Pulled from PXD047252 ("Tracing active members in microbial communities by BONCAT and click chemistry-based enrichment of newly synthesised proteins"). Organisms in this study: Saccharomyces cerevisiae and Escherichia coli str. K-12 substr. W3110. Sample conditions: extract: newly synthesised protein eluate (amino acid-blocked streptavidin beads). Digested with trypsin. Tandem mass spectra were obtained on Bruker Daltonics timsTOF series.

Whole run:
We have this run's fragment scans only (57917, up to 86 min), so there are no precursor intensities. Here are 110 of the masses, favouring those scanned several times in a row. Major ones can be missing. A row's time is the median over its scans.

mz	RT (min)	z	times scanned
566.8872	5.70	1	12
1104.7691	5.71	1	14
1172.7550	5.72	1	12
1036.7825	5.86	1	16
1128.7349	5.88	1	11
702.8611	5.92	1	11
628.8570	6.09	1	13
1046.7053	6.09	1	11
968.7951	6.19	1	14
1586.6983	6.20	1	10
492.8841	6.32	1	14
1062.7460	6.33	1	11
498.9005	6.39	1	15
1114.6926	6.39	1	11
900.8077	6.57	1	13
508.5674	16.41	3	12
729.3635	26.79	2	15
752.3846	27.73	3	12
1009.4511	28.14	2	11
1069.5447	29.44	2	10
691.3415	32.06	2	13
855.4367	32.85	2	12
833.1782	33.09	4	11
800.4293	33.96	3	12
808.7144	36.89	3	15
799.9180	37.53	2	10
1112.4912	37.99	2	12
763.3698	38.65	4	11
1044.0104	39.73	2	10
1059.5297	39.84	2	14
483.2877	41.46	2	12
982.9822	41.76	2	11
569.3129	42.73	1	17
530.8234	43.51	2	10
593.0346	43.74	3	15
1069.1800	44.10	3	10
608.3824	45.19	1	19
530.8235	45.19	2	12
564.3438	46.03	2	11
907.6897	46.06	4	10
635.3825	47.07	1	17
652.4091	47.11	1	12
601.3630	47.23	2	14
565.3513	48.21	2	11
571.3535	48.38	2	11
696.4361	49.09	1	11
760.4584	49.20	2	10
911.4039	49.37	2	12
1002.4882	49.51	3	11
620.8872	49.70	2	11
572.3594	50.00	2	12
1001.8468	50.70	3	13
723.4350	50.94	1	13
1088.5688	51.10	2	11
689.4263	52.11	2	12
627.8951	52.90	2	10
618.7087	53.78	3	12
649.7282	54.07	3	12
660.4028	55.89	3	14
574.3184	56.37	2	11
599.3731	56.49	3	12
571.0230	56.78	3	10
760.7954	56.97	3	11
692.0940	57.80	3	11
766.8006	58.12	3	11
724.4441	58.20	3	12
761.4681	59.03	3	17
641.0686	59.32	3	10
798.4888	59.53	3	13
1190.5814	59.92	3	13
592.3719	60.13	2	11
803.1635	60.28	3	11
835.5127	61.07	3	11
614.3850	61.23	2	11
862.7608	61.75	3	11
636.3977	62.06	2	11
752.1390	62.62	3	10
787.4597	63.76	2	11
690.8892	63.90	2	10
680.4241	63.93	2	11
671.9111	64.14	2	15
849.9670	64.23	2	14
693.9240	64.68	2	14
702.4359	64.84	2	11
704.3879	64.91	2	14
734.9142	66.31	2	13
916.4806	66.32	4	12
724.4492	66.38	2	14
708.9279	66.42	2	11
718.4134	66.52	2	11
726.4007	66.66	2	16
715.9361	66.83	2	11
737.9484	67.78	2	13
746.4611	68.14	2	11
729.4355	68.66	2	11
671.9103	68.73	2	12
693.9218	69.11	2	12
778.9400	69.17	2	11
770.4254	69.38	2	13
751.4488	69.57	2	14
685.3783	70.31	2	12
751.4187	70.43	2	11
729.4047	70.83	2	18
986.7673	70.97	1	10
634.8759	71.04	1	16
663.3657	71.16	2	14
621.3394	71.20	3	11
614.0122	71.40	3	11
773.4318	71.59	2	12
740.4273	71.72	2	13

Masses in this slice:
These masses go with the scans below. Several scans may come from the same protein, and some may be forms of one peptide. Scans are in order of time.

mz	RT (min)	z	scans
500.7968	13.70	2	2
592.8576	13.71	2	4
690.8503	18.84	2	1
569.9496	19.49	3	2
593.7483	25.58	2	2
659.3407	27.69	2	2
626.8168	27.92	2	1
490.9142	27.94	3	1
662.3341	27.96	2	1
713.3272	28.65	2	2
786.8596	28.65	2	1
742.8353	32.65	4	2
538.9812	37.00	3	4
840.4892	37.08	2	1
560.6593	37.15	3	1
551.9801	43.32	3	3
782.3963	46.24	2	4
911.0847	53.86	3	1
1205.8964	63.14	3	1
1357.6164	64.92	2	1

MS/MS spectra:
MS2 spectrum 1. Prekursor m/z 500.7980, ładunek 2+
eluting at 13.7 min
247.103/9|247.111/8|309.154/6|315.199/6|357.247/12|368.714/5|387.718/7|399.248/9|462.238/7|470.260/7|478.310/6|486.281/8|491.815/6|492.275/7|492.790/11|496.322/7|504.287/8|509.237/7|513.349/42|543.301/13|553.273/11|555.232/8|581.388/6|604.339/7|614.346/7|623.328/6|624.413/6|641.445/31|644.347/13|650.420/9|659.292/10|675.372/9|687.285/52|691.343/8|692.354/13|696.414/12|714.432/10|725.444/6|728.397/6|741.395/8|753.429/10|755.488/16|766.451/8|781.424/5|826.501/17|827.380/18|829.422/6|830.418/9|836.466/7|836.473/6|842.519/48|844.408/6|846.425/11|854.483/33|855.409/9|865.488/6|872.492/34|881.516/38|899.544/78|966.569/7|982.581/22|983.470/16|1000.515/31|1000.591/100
Ion assignments: p = 1000.591, y8 = 899.544, y7 = 842.519, y4 = 513.349, b8 = 854.483, y5 = 641.445, y6 = 755.488, b6 = 644.347, y3 = 357.247, int(NKR) = 399.248, b7 = 741.395, int(SNKR) = 486.281, y4-NH3 = 496.322, y5-NH3 = 624.413, b8-H2O = 836.473
Top hit: TGSNKRPLK, 99%
Source protein: DNA-directed RNA polymerase subunit beta' (rpoC, P0A8T8)

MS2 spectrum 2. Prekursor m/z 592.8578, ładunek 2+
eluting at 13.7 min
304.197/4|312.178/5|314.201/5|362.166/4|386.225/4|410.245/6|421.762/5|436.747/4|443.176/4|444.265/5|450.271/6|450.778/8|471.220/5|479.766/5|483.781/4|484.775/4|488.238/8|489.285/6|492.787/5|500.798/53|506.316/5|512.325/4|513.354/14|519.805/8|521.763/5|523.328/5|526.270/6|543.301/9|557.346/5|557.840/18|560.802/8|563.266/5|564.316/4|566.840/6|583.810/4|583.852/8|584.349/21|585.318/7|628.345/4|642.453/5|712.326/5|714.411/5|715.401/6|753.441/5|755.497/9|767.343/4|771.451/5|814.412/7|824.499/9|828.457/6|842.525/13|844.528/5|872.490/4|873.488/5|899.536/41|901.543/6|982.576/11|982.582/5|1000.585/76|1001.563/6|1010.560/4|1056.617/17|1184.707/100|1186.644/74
Relative to scan 1, this peptide measures about 184.12 Da heavier. The peaks in common include that scan's y4, y6, y7 and y8. Moved by the same mass: that scan's b6 to 828.457 (b8 here).
Ion assignments: p = 1184.707, y9 = 1000.585, y9++ = 500.798, y8 = 899.536, p-NH3++ = 584.349, y4 = 513.354, y7 = 842.525, y9-H2O = 982.576, y6 = 755.497, y7-H2O = 824.499, b10++ = 519.805, p-H2O++ = 583.852, b8 = 828.457, y8++ = 450.271, b6-H2O = 526.270, y10++ = 557.346, y7++ = 421.762
Top hit: AITGSNKRPLK, 99%
Source protein: DNA-directed RNA polymerase subunit beta' (rpoC, P0A8T8)

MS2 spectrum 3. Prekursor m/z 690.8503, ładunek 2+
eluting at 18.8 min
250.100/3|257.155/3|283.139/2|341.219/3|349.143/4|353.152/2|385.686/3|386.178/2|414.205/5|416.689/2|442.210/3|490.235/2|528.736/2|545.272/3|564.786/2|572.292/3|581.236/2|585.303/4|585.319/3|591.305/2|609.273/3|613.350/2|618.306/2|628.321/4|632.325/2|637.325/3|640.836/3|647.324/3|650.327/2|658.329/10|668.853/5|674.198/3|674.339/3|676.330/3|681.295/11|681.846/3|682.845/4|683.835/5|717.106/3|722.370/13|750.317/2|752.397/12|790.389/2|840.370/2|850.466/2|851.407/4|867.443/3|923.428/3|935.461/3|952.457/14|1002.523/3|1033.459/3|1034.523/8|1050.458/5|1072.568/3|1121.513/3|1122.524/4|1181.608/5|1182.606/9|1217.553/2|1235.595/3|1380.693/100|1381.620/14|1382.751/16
Ion assignments: p = 1380.693, y8 = 952.457, y6 = 722.370, b9 = 1050.458, y10 = 1181.608, b10 isotope = 1122.524, y7 = 851.407, p-H2O++ = 681.846, b10 = 1121.513, b7-H2O++ = 385.686, b9-NH3 = 1033.459, b8 = 935.461, b3-H2O = 283.139, b7-NH3++ = 386.178, y10++ = 591.305, b11-NH3 = 1217.553
Top hit: AQTKTEEFDAIK, 99%
Source protein: DNA-directed RNA polymerase subunit beta' (rpoC, P0A8T8)

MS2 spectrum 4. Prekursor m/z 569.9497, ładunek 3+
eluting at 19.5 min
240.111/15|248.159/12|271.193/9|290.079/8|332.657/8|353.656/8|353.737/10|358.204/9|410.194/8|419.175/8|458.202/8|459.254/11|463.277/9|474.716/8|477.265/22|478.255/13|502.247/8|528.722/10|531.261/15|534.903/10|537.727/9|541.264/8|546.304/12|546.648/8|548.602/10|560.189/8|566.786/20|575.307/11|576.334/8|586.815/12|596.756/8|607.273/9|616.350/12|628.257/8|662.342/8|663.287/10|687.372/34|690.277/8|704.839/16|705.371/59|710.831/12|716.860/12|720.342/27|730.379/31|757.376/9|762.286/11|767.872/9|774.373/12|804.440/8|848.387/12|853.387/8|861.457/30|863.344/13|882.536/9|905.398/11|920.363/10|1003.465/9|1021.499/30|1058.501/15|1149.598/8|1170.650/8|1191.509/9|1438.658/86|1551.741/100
Ion assignments: y13 = 1551.741, y12 = 1438.658, y6 = 705.371, y6-H2O = 687.372, y9 = 1021.499, y8 = 861.457, y4 = 477.265, y10-NH3++ = 566.786, int(IC[+57.0215]EK) = 531.261, y2 = 248.159, y12-H2O++ = 710.831, y10++ = 575.307, y4-H2O = 459.254, y13-NH3++ = 767.872, b9 = 1003.465, y3-H2O = 358.204, b9++ = 502.247, y5 = 576.334, y7 = 804.440, y10 = 1149.598, int(C[+57.0215]E) = 290.079
Top hit: GVIC[+57.0215]EKC[+57.0215]GVEVTQTK, 99%
Source protein: DNA-directed RNA polymerase subunit beta' (rpoC, P0A8T8)

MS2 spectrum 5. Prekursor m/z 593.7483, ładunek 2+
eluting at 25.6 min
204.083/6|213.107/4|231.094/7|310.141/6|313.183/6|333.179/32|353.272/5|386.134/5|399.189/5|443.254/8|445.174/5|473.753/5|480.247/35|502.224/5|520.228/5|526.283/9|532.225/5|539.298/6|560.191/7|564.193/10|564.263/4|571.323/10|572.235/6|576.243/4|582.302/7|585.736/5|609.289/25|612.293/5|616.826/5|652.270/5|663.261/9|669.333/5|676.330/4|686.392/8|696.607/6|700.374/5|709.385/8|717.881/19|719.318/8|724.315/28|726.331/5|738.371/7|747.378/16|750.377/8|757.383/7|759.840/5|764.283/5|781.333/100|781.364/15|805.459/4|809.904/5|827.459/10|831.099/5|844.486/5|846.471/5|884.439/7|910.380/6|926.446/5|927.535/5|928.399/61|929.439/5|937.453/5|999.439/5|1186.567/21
Ion assignments: y7 = 781.333, y8 = 928.399, y4 = 480.247, y3 = 333.179, y6 = 724.315, y5 = 609.289, b5-H2O = 560.191, a2 = 231.094, y8-H2O = 910.380, y9-H2O++ = 520.228, b4-H2O = 445.174
Top hit: EEFGDEFDAK, 99%
Source protein: DNA-directed RNA polymerase subunit beta' (rpoC, P0A8T8)

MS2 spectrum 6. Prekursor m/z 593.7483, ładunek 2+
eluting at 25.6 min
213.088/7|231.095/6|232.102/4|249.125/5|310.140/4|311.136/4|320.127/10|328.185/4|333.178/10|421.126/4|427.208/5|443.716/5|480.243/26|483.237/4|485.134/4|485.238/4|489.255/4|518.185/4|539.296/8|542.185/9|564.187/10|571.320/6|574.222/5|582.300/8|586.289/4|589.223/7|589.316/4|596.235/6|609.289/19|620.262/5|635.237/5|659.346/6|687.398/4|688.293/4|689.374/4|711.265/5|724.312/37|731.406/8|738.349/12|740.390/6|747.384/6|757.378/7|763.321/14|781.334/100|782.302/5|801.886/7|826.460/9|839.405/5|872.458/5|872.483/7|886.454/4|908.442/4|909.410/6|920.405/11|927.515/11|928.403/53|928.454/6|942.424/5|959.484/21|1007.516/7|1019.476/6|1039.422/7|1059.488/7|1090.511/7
Same precursor as scan 5 and at about the same time. Recurring here: that scan's y3, y4, y5, y6, y7 and y8.
Ion assignments: y7 = 781.334, y8 = 928.403, y6 = 724.312, y4 = 480.243, y5 = 609.289, y7-H2O = 763.321, y3 = 333.178, a2 = 231.095
Top hit: EEFGDEFDAK, 99%
Source protein: DNA-directed RNA polymerase subunit beta' (rpoC, P0A8T8)

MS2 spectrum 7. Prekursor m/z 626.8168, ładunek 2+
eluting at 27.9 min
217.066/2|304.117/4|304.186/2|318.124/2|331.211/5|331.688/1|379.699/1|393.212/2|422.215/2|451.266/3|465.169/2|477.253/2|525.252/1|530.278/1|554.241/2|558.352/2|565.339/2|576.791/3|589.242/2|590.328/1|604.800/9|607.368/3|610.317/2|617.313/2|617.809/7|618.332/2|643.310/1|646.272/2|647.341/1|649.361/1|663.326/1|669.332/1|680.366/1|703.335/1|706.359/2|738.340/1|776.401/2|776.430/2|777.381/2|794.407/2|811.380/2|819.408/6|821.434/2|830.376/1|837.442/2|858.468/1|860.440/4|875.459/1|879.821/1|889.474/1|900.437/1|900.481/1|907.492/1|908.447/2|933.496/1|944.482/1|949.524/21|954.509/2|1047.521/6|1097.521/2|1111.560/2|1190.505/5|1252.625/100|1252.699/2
Ion assignments: no ion series assigned
Top hit: not identified

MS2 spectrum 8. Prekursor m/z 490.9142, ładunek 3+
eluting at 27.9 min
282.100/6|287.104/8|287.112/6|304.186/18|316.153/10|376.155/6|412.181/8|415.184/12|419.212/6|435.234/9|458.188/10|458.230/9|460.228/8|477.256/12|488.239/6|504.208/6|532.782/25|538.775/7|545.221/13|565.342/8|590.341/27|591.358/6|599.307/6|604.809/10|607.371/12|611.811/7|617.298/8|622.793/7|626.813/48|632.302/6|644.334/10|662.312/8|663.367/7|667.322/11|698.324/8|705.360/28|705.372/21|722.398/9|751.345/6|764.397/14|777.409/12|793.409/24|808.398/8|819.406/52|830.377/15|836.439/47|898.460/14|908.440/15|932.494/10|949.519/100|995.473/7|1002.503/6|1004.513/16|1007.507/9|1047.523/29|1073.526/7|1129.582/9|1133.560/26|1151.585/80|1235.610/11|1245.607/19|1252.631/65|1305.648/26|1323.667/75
Ion assignments: y7 = 949.519, y9 = 1151.585, y11 = 1323.667, y10 = 1252.631, y6-NH3 = 819.406, y10++ = 626.813, y6 = 836.439, y8-NH3 = 1047.523, y4-NH3 = 590.341, y9-H2O = 1133.560, y11-H2O = 1305.648, y8++ = 532.782, y5-NH3 = 705.372, y4++ = 304.186, y3-NH3 = 477.256, y4 = 607.371, y10-NH3 = 1235.610, y7-NH3 = 932.494, int(SDL) = 316.153, int(DLND) = 458.188, y5 = 722.398, b6-H2O = 617.298, b5-H2O = 504.208
Top hit: FATSDLNDLYRR, 99%
Source protein: DNA-directed RNA polymerase subunit beta' (rpoC, P0A8T8)

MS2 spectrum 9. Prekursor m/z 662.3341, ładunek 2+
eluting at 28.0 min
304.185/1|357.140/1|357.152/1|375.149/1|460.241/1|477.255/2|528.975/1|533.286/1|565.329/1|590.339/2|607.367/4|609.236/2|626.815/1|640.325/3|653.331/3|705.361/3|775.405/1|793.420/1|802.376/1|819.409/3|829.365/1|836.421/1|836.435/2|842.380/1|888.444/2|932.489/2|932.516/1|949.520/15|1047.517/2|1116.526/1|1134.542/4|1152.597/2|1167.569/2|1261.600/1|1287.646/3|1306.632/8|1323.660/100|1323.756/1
Compared with scan 8, the neutral mass is about 147.07 Da lighter. Shared peaks include that scan's y4, y6, y7 and y10++.
Ion assignments: p = 1323.660, y7 = 949.520, y4 = 607.367, y9-NH3 = 1134.542, y5-NH3 = 705.361, y6-NH3 = 819.409, p-H2O++ = 653.331, y4-NH3 = 590.339, y7-NH3 = 932.489, y3-NH3 = 477.255, y6 = 836.435, y8-NH3 = 1047.517, y10++ = 626.815, b4-H2O = 357.140, b4 = 375.149
Top hit: ATSDLNDLYRR, 90%
Source protein: DNA-directed RNA polymerase subunit beta' (rpoC, P0A8T8)

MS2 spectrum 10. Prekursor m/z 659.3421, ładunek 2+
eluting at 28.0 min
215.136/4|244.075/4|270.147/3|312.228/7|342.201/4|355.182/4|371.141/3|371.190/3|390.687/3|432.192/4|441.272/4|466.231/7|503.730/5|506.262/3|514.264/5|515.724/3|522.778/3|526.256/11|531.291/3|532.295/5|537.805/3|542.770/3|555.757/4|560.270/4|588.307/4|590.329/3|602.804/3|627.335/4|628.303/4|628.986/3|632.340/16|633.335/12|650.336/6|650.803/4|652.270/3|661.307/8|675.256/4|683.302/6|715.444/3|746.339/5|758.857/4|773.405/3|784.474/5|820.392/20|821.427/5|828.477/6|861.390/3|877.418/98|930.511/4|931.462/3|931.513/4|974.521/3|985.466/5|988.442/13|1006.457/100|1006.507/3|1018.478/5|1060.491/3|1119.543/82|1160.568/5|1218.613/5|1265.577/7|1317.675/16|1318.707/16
Ion assignments: y9 = 1006.457, y8 = 877.418, y10 = 1119.543, y7 = 820.392, p = 1317.675, y5 = 632.340, y9-H2O = 988.442, b3 = 312.228, p-H2O++ = 650.336, y11 = 1218.613, y4-NH3 = 514.264, y6-NH3 = 746.339, y9++ = 503.730, b4 = 441.272, int(VIE) = 342.201, y10++ = 560.270, y4 = 531.291
Top hit: VVIEGGMTNLER, 99%
Source protein: DNA-directed RNA polymerase subunit beta' (rpoC, P0A8T8)

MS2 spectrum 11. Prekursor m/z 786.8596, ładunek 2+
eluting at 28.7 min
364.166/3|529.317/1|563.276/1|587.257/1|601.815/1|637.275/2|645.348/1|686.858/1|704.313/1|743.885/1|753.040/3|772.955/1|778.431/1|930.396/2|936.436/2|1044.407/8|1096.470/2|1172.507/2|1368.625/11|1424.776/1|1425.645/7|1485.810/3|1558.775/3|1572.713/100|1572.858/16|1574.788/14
Ion assignments: p = 1572.713, y11 = 1368.625, y8 = 1044.407, y12 = 1425.645, y3 = 364.166, y5 = 637.275, y9 = 1172.507, b9 = 1096.470, b8 = 936.436, b5 = 529.317, y12-H2O++ = 704.313
Top hit: FGPVKDYEC[+57.0215]LC[+57.0215]GK, 99%
Source protein: DNA-directed RNA polymerase subunit beta' (rpoC, P0A8T8)

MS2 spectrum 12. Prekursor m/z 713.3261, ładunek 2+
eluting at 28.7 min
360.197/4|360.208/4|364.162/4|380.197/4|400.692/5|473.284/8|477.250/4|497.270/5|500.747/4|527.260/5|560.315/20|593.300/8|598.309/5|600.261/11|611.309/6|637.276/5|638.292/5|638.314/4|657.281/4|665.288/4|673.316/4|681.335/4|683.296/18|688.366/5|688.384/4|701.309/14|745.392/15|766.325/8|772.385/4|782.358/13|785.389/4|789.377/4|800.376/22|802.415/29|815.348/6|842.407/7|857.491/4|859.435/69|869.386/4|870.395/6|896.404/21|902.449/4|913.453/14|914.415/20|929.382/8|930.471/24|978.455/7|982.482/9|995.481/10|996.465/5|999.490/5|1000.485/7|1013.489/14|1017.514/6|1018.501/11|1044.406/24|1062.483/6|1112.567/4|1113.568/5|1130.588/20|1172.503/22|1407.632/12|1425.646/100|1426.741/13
Against scan 11, this peptide measures about 147.07 Da lighter. The peaks in common include scan 11's y3, y5, y8 and y9. Moved by the same mass: that scan's b8 to 789.377 (b7 here).
Ion assignments: p = 1425.646, y8 = 1044.406, y9 = 1172.503, y7 = 929.382, y6 = 766.325, b9 = 1062.483, y5 = 637.276, b5 = 497.270, b7 = 789.377, y3 = 364.162, y4 = 477.250
Top hit: GPVKDYEC[+57.0215]LC[+57.0215]GK, 90%
Source protein: DNA-directed RNA polymerase subunit beta' (rpoC, P0A8T8)

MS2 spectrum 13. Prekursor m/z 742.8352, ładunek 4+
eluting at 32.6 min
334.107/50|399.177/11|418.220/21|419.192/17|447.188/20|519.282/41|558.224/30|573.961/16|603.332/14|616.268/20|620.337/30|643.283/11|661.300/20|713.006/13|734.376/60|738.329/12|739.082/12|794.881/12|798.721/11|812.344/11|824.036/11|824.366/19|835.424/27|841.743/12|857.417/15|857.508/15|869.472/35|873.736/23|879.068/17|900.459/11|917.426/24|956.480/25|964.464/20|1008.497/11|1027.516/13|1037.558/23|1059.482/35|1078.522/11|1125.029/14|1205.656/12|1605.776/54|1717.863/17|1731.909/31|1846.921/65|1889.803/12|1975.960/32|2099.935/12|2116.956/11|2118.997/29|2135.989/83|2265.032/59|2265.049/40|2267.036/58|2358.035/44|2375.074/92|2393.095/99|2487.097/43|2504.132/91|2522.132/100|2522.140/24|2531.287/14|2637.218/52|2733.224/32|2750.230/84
Ion assignments: y19 = 2393.095, y19-H2O = 2375.074, y20-H2O = 2504.132, y22 = 2750.230, y17 = 2135.989, y15 = 1846.921, y6 = 734.376, y13 = 1605.776, b3 = 334.107, y18 = 2265.049, y17-H2O++ = 1059.482, y16 = 1975.960, y22-NH3 = 2733.224, b5-H2O = 558.224, y5 = 620.337, y17-NH3 = 2118.997, y7 = 835.424, y20 = 2522.140, y22+++ = 917.426, y7++ = 418.220, b4 = 447.188, y8 = 964.464, a4 = 419.192, y21+++ = 879.068, p-H2O++++ = 738.329, y13-NH3++ = 794.881, y9 = 1078.522
Top hit: SMDLEQEC[+57.0215]EQLREELNETNSETKR, 99%
Source protein: DNA-directed RNA polymerase subunit beta' (rpoC, P0A8T8)

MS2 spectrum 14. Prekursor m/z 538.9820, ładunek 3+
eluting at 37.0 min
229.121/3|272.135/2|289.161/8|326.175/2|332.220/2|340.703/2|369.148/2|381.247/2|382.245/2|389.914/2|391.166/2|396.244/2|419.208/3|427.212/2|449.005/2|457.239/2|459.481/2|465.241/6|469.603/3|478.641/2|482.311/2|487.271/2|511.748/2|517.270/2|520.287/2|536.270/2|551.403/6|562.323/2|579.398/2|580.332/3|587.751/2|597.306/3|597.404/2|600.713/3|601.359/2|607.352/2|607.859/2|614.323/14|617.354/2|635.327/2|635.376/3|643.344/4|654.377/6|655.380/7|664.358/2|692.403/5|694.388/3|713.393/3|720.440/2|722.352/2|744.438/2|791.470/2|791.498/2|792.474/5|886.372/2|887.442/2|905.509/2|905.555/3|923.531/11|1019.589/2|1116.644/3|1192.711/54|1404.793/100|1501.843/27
Ion assignments: y13 = 1404.793, y11 = 1192.711, y14 = 1501.843, y6 = 614.323, y9 = 923.531, y3 = 289.161, b12-NH3++ = 655.380, y12++ = 654.377, b6 = 692.403, int(PLVPLD) = 635.376, y13-NH3++ = 694.388, y7 = 713.393, y9-H2O = 905.509, y5 = 517.270, y3-NH3 = 272.135
Top hit: LPPDLRPLVPLDGGR, 99%
Source protein: DNA-directed RNA polymerase subunit beta' (rpoC, P0A8T8)

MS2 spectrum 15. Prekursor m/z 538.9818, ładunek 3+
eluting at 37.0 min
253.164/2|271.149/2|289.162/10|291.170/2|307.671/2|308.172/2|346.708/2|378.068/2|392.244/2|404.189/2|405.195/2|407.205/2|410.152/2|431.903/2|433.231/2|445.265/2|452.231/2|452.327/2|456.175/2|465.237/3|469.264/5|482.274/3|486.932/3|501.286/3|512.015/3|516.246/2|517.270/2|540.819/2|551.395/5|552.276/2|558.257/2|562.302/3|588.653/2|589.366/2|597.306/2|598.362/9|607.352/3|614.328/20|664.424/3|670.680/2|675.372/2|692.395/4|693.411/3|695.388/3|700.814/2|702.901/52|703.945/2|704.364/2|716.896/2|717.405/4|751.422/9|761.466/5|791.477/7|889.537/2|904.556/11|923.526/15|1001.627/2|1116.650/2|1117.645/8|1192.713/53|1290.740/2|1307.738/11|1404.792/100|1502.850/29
The same precursor as scan 14 and at about the same time. Shared peaks include scan 14's y3, y5, y6, y9, y11 and y13.
Ion assignments: y13 = 1404.792, y11 = 1192.713, y13++ = 702.901, y6 = 614.328, y9 = 923.526, y12 = 1307.738, y3 = 289.162, y14++ = 751.422, b13++ = 692.395, y7-H2O = 695.388, int(PDLR) = 482.274, y14+++ = 501.286, b6-NH3 = 675.372, b6++ = 346.708, y6-NH3 = 597.306, b9 = 1001.627, y4 = 404.189, y3-H2O = 271.149, y12-NH3 = 1290.740, y6++ = 307.671, y5 = 517.270
Top hit: LPPDLRPLVPLDGGR, 99%
Source protein: DNA-directed RNA polymerase subunit beta' (rpoC, P0A8T8)

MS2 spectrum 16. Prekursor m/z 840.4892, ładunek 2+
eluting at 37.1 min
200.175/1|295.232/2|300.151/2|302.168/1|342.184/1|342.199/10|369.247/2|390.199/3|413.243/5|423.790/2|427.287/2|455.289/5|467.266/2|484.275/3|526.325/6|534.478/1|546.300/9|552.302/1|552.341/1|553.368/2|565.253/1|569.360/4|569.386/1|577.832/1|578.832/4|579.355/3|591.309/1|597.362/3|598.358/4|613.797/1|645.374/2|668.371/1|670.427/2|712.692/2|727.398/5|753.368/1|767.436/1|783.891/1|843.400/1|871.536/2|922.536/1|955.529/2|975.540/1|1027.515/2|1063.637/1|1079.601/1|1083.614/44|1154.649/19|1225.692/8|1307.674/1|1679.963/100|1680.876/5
Ion assignments: p = 1679.963, y9 = 1083.614, y10 = 1154.649, b3 = 342.199, y4 = 546.300, y11 = 1225.692, b5 = 526.325, y13++ = 727.398, b4 = 455.289, int(LDLA) = 413.243, b6 = 597.362, b6-H2O = 579.355, y3 = 390.199, y7 = 871.536, y5 = 645.374, b14++ = 767.436, b9 = 922.536, y10++ = 577.832
Top hit: LLDLAAPDIIVRNEK, 99%
Source protein: DNA-directed RNA polymerase subunit beta' (rpoC, P0A8T8)

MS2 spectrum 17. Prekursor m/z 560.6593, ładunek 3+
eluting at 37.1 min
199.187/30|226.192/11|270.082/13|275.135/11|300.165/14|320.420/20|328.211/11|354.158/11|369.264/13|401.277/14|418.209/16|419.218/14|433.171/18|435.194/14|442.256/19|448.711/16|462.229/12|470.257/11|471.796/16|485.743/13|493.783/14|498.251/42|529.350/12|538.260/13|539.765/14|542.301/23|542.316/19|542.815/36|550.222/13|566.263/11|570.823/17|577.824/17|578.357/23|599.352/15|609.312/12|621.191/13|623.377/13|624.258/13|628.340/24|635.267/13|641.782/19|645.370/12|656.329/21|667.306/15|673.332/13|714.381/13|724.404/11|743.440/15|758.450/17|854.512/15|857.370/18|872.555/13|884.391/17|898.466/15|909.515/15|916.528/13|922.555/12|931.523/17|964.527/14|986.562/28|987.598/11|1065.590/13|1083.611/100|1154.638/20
The same neutral mass as scan 16, in a different charge state and at about the same time. The peaks in common include that scan's y5, y9, y10 and y10++.
Ion assignments: y9 = 1083.611, y8 = 986.562, y5-NH3 = 628.340, y10 = 1154.638, y9++ = 542.316, y6 = 758.450, y10++ = 577.824, y7-NH3 = 854.512, y8++ = 493.783, y9-H2O = 1065.590, y5 = 645.370
Top hit: LLDLAAPDIIVRNEK, 90%
Source protein: DNA-directed RNA polymerase subunit beta' (rpoC, P0A8T8)

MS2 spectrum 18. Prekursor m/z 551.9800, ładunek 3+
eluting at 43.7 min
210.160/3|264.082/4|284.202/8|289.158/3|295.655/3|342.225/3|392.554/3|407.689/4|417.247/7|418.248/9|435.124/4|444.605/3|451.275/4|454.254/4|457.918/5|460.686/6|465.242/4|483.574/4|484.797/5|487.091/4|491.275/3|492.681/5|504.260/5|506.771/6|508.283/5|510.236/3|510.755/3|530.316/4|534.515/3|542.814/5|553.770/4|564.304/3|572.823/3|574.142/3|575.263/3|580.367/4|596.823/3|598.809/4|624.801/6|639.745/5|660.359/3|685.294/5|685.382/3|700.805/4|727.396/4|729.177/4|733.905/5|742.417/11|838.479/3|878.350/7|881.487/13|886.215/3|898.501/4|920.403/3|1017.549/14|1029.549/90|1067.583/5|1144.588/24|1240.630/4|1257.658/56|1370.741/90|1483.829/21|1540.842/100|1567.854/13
Ion assignments: y13 = 1540.842, y11 = 1370.741, y8 = 1029.549, y10 = 1257.658, y9 = 1144.588, y12 = 1483.829, y7-NH3 = 881.487, y12++ = 742.417, b3 = 284.202, y3 = 417.247, y8-NH3++ = 506.771, y12-NH3++ = 733.905, y10-NH3 = 1240.630, y7 = 898.501
Top hit: IGLLLDMPLRDIER, 99%
Source protein: DNA-directed RNA polymerase subunit beta' (rpoC, P0A8T8)

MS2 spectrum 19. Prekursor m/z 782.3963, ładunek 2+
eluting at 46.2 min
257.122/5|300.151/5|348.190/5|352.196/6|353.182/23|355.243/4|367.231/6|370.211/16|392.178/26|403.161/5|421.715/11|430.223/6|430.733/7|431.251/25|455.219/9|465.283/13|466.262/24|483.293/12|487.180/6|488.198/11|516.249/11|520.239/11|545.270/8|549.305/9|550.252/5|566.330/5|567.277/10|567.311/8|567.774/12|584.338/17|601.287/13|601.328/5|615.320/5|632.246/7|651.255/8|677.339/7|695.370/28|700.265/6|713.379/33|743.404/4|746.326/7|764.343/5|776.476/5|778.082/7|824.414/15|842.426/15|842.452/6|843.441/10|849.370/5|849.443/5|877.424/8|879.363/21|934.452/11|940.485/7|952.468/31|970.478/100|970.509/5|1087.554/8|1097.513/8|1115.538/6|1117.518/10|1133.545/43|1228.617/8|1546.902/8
Ion assignments: b8 = 970.478, b9 = 1133.545, b6 = 713.379, b8-H2O = 952.468, b6-H2O = 695.370, int(YLD) = 392.178, y4 = 431.251, b4-NH3 = 466.262, b3-NH3 = 353.182, b5 = 584.338, b3 = 370.211, b7-H2O = 824.414, b7 = 842.426, b4-H2O = 465.283, b4 = 483.293, int(TEEQ) = 488.198, int(QYLD) = 520.239, b10-H2O = 1228.617, b5-NH3 = 567.311, b9-H2O = 1115.538, b3-H2O = 352.196, y3-H2O = 300.151, b5-H2O = 566.330, b2 = 257.122
Top hit: QQILTEEQYLDAL, 99%
Source protein: DNA-directed RNA polymerase subunit beta' (rpoC, P0A8T8)

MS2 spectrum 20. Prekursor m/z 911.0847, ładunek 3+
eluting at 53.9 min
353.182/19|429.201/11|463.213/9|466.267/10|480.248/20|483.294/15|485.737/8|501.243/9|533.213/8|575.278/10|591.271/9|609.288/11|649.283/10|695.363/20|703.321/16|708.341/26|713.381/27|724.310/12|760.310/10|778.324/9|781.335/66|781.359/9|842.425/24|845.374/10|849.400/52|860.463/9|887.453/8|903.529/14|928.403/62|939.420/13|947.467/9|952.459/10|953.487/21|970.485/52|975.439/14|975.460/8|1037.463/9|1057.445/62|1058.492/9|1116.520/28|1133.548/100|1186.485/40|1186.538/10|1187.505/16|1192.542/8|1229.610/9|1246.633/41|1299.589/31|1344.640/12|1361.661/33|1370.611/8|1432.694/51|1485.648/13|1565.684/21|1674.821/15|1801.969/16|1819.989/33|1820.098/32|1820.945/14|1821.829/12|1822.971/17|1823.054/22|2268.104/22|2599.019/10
Relative to scan 19, the neutral mass is about 1167.45 Da heavier. Shared peaks include that scan's b4, b6, b7, b8 and b9.
Ion assignments: b9 = 1133.548, y7 = 781.335, y8 = 928.403, y9 = 1057.445, b8 = 970.485, b12 = 1432.694, b10 = 1246.633, y10 = 1186.485, b11 = 1361.661, y11 = 1299.589, b9-NH3 = 1116.520, b6 = 713.381, b7 = 842.425, y4 = 480.248, b6-H2O = 695.363, b3-NH3 = 353.182, b14 = 1674.821, b4 = 483.294, y13 = 1485.648, y6 = 724.310, b11-NH3 = 1344.640, int(DALE) = 429.201, y5 = 609.288, b4-NH3 = 466.267, y5-H2O = 591.271, y4-NH3 = 463.213, b10-NH3 = 1229.610, y12 = 1370.611
Top hit: QQILTEEQYLDALEEFGDEFDAK, 99%
Source protein: DNA-directed RNA polymerase subunit beta' (rpoC, P0A8T8)

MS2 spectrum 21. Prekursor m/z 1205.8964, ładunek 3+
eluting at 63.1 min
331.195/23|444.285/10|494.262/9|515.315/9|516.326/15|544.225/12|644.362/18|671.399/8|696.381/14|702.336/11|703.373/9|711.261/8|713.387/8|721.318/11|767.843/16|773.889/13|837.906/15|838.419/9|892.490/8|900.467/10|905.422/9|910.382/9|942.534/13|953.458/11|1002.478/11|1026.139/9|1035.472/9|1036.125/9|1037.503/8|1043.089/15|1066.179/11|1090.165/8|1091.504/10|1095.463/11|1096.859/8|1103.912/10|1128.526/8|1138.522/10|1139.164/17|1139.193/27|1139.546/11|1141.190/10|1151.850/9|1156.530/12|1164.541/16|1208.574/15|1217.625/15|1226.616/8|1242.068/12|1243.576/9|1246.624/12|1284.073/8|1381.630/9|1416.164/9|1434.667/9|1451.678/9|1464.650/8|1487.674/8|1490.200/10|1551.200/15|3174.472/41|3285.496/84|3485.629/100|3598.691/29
Ion assignments: b29 = 3285.496, y3 = 331.195, y6 = 644.362, y12 = 1217.625, b27++ = 1551.200, y23++ = 1242.068, b10 = 1246.624, b8-NH3 = 953.458, y4 = 444.285, y5 = 515.315, b6 = 713.387
Top hit: QQILTEEQYLDALEEFGDEFDAKMGAEAIQAL, 90%
Source protein: DNA-directed RNA polymerase subunit beta' (rpoC, P0A8T8)

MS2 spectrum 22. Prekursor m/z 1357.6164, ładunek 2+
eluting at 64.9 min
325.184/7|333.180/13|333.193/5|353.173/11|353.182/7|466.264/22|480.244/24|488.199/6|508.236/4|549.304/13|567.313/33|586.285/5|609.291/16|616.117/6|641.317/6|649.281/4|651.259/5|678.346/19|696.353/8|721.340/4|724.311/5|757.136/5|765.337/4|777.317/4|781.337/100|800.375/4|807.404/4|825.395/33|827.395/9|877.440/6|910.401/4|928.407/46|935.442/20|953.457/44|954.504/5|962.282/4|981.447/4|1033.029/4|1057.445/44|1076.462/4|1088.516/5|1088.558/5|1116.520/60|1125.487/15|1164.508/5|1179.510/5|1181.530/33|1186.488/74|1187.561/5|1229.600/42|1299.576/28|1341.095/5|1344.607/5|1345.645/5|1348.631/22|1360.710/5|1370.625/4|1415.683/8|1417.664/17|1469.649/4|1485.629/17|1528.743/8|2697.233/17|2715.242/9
Relative to scan 20, the neutral mass is about 17.01 Da lighter. Recurring here: scan 20's y6, y7, y8, y9, y10, y11, y12 and y13. Shifted by that mass: that scan's b6 to 696.353, b7 to 825.395, b8 to 953.457, b9 to 1116.520, b10 to 1229.600.
Ion assignments: y7 = 781.337, y10 = 1186.488, b9 = 1116.520, y8 = 928.407, y9 = 1057.445, b8 = 953.457, b10 = 1229.600, y20++ = 1181.530, b5 = 567.313, b7 = 825.395, y11 = 1299.576, y4 = 480.244, p-H2O++ = 1348.631, b4 = 466.264, b8-H2O = 935.442, b6-H2O = 678.346, y13 = 1485.629, y5 = 609.291, b5-H2O = 549.304, y3 = 333.180, b12 = 1415.683, b6 = 696.353, b13 = 1528.743, b3 = 353.182, a3 = 325.184, int(TEEQ) = 488.199, b11 = 1344.607, y6 = 724.311, y12 = 1370.625, y8-H2O = 910.401
Top hit: [-17.0265]-QQILTEEQYLDALEEFGDEFDAK, 99%
Source protein: DNA-directed RNA polymerase subunit beta' (rpoC, P0A8T8)

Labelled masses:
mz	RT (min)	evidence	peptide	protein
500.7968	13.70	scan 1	TGSNKRPLK	rpoC
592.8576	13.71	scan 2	AITGSNKRPLK	rpoC
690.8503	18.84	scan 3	AQTKTEEFDAIK	rpoC
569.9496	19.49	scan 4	GVIC[+57.0215]EKC[+57.0215]GVEVTQTK	rpoC
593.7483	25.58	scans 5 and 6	EEFGDEFDAK	rpoC
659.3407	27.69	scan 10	VVIEGGMTNLER	rpoC
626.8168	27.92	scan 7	not assigned	-
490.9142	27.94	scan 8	FATSDLNDLYRR	rpoC
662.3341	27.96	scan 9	ATSDLNDLYRR	rpoC
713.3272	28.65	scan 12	GPVKDYEC[+57.0215]LC[+57.0215]GK	rpoC
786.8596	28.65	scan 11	FGPVKDYEC[+57.0215]LC[+57.0215]GK	rpoC
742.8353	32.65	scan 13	SMDLEQEC[+57.0215]EQLREELNETNSETKR	rpoC
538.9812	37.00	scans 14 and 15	LPPDLRPLVPLDGGR	rpoC
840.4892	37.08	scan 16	LLDLAAPDIIVRNEK	rpoC
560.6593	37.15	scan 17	LLDLAAPDIIVRNEK	rpoC
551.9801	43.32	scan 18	IGLLLDMPLRDIER	rpoC
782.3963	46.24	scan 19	QQILTEEQYLDAL	rpoC
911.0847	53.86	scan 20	QQILTEEQYLDALEEFGDEFDAK	rpoC
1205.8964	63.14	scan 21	QQILTEEQYLDALEEFGDEFDAKMGAEAIQAL	rpoC
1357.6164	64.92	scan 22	[-17.0265]-QQILTEEQYLDALEEFGDEFDAK	rpoC

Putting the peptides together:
- Scans 1, 2, 3, 4, 5, 6, 8, 9, 10, 11, 12, 13, 14, 15, 16, 17, 18, 19, 20, 21 and 22: 17 peptides of DNA-directed RNA polymerase subunit beta' (rpoC, P0A8T8). These scans cover residues 10-21, 62-74, 82-96, 124-137, 145-188, 191-214, 245-271, 282-296 and 315-325 of its 1407 residues.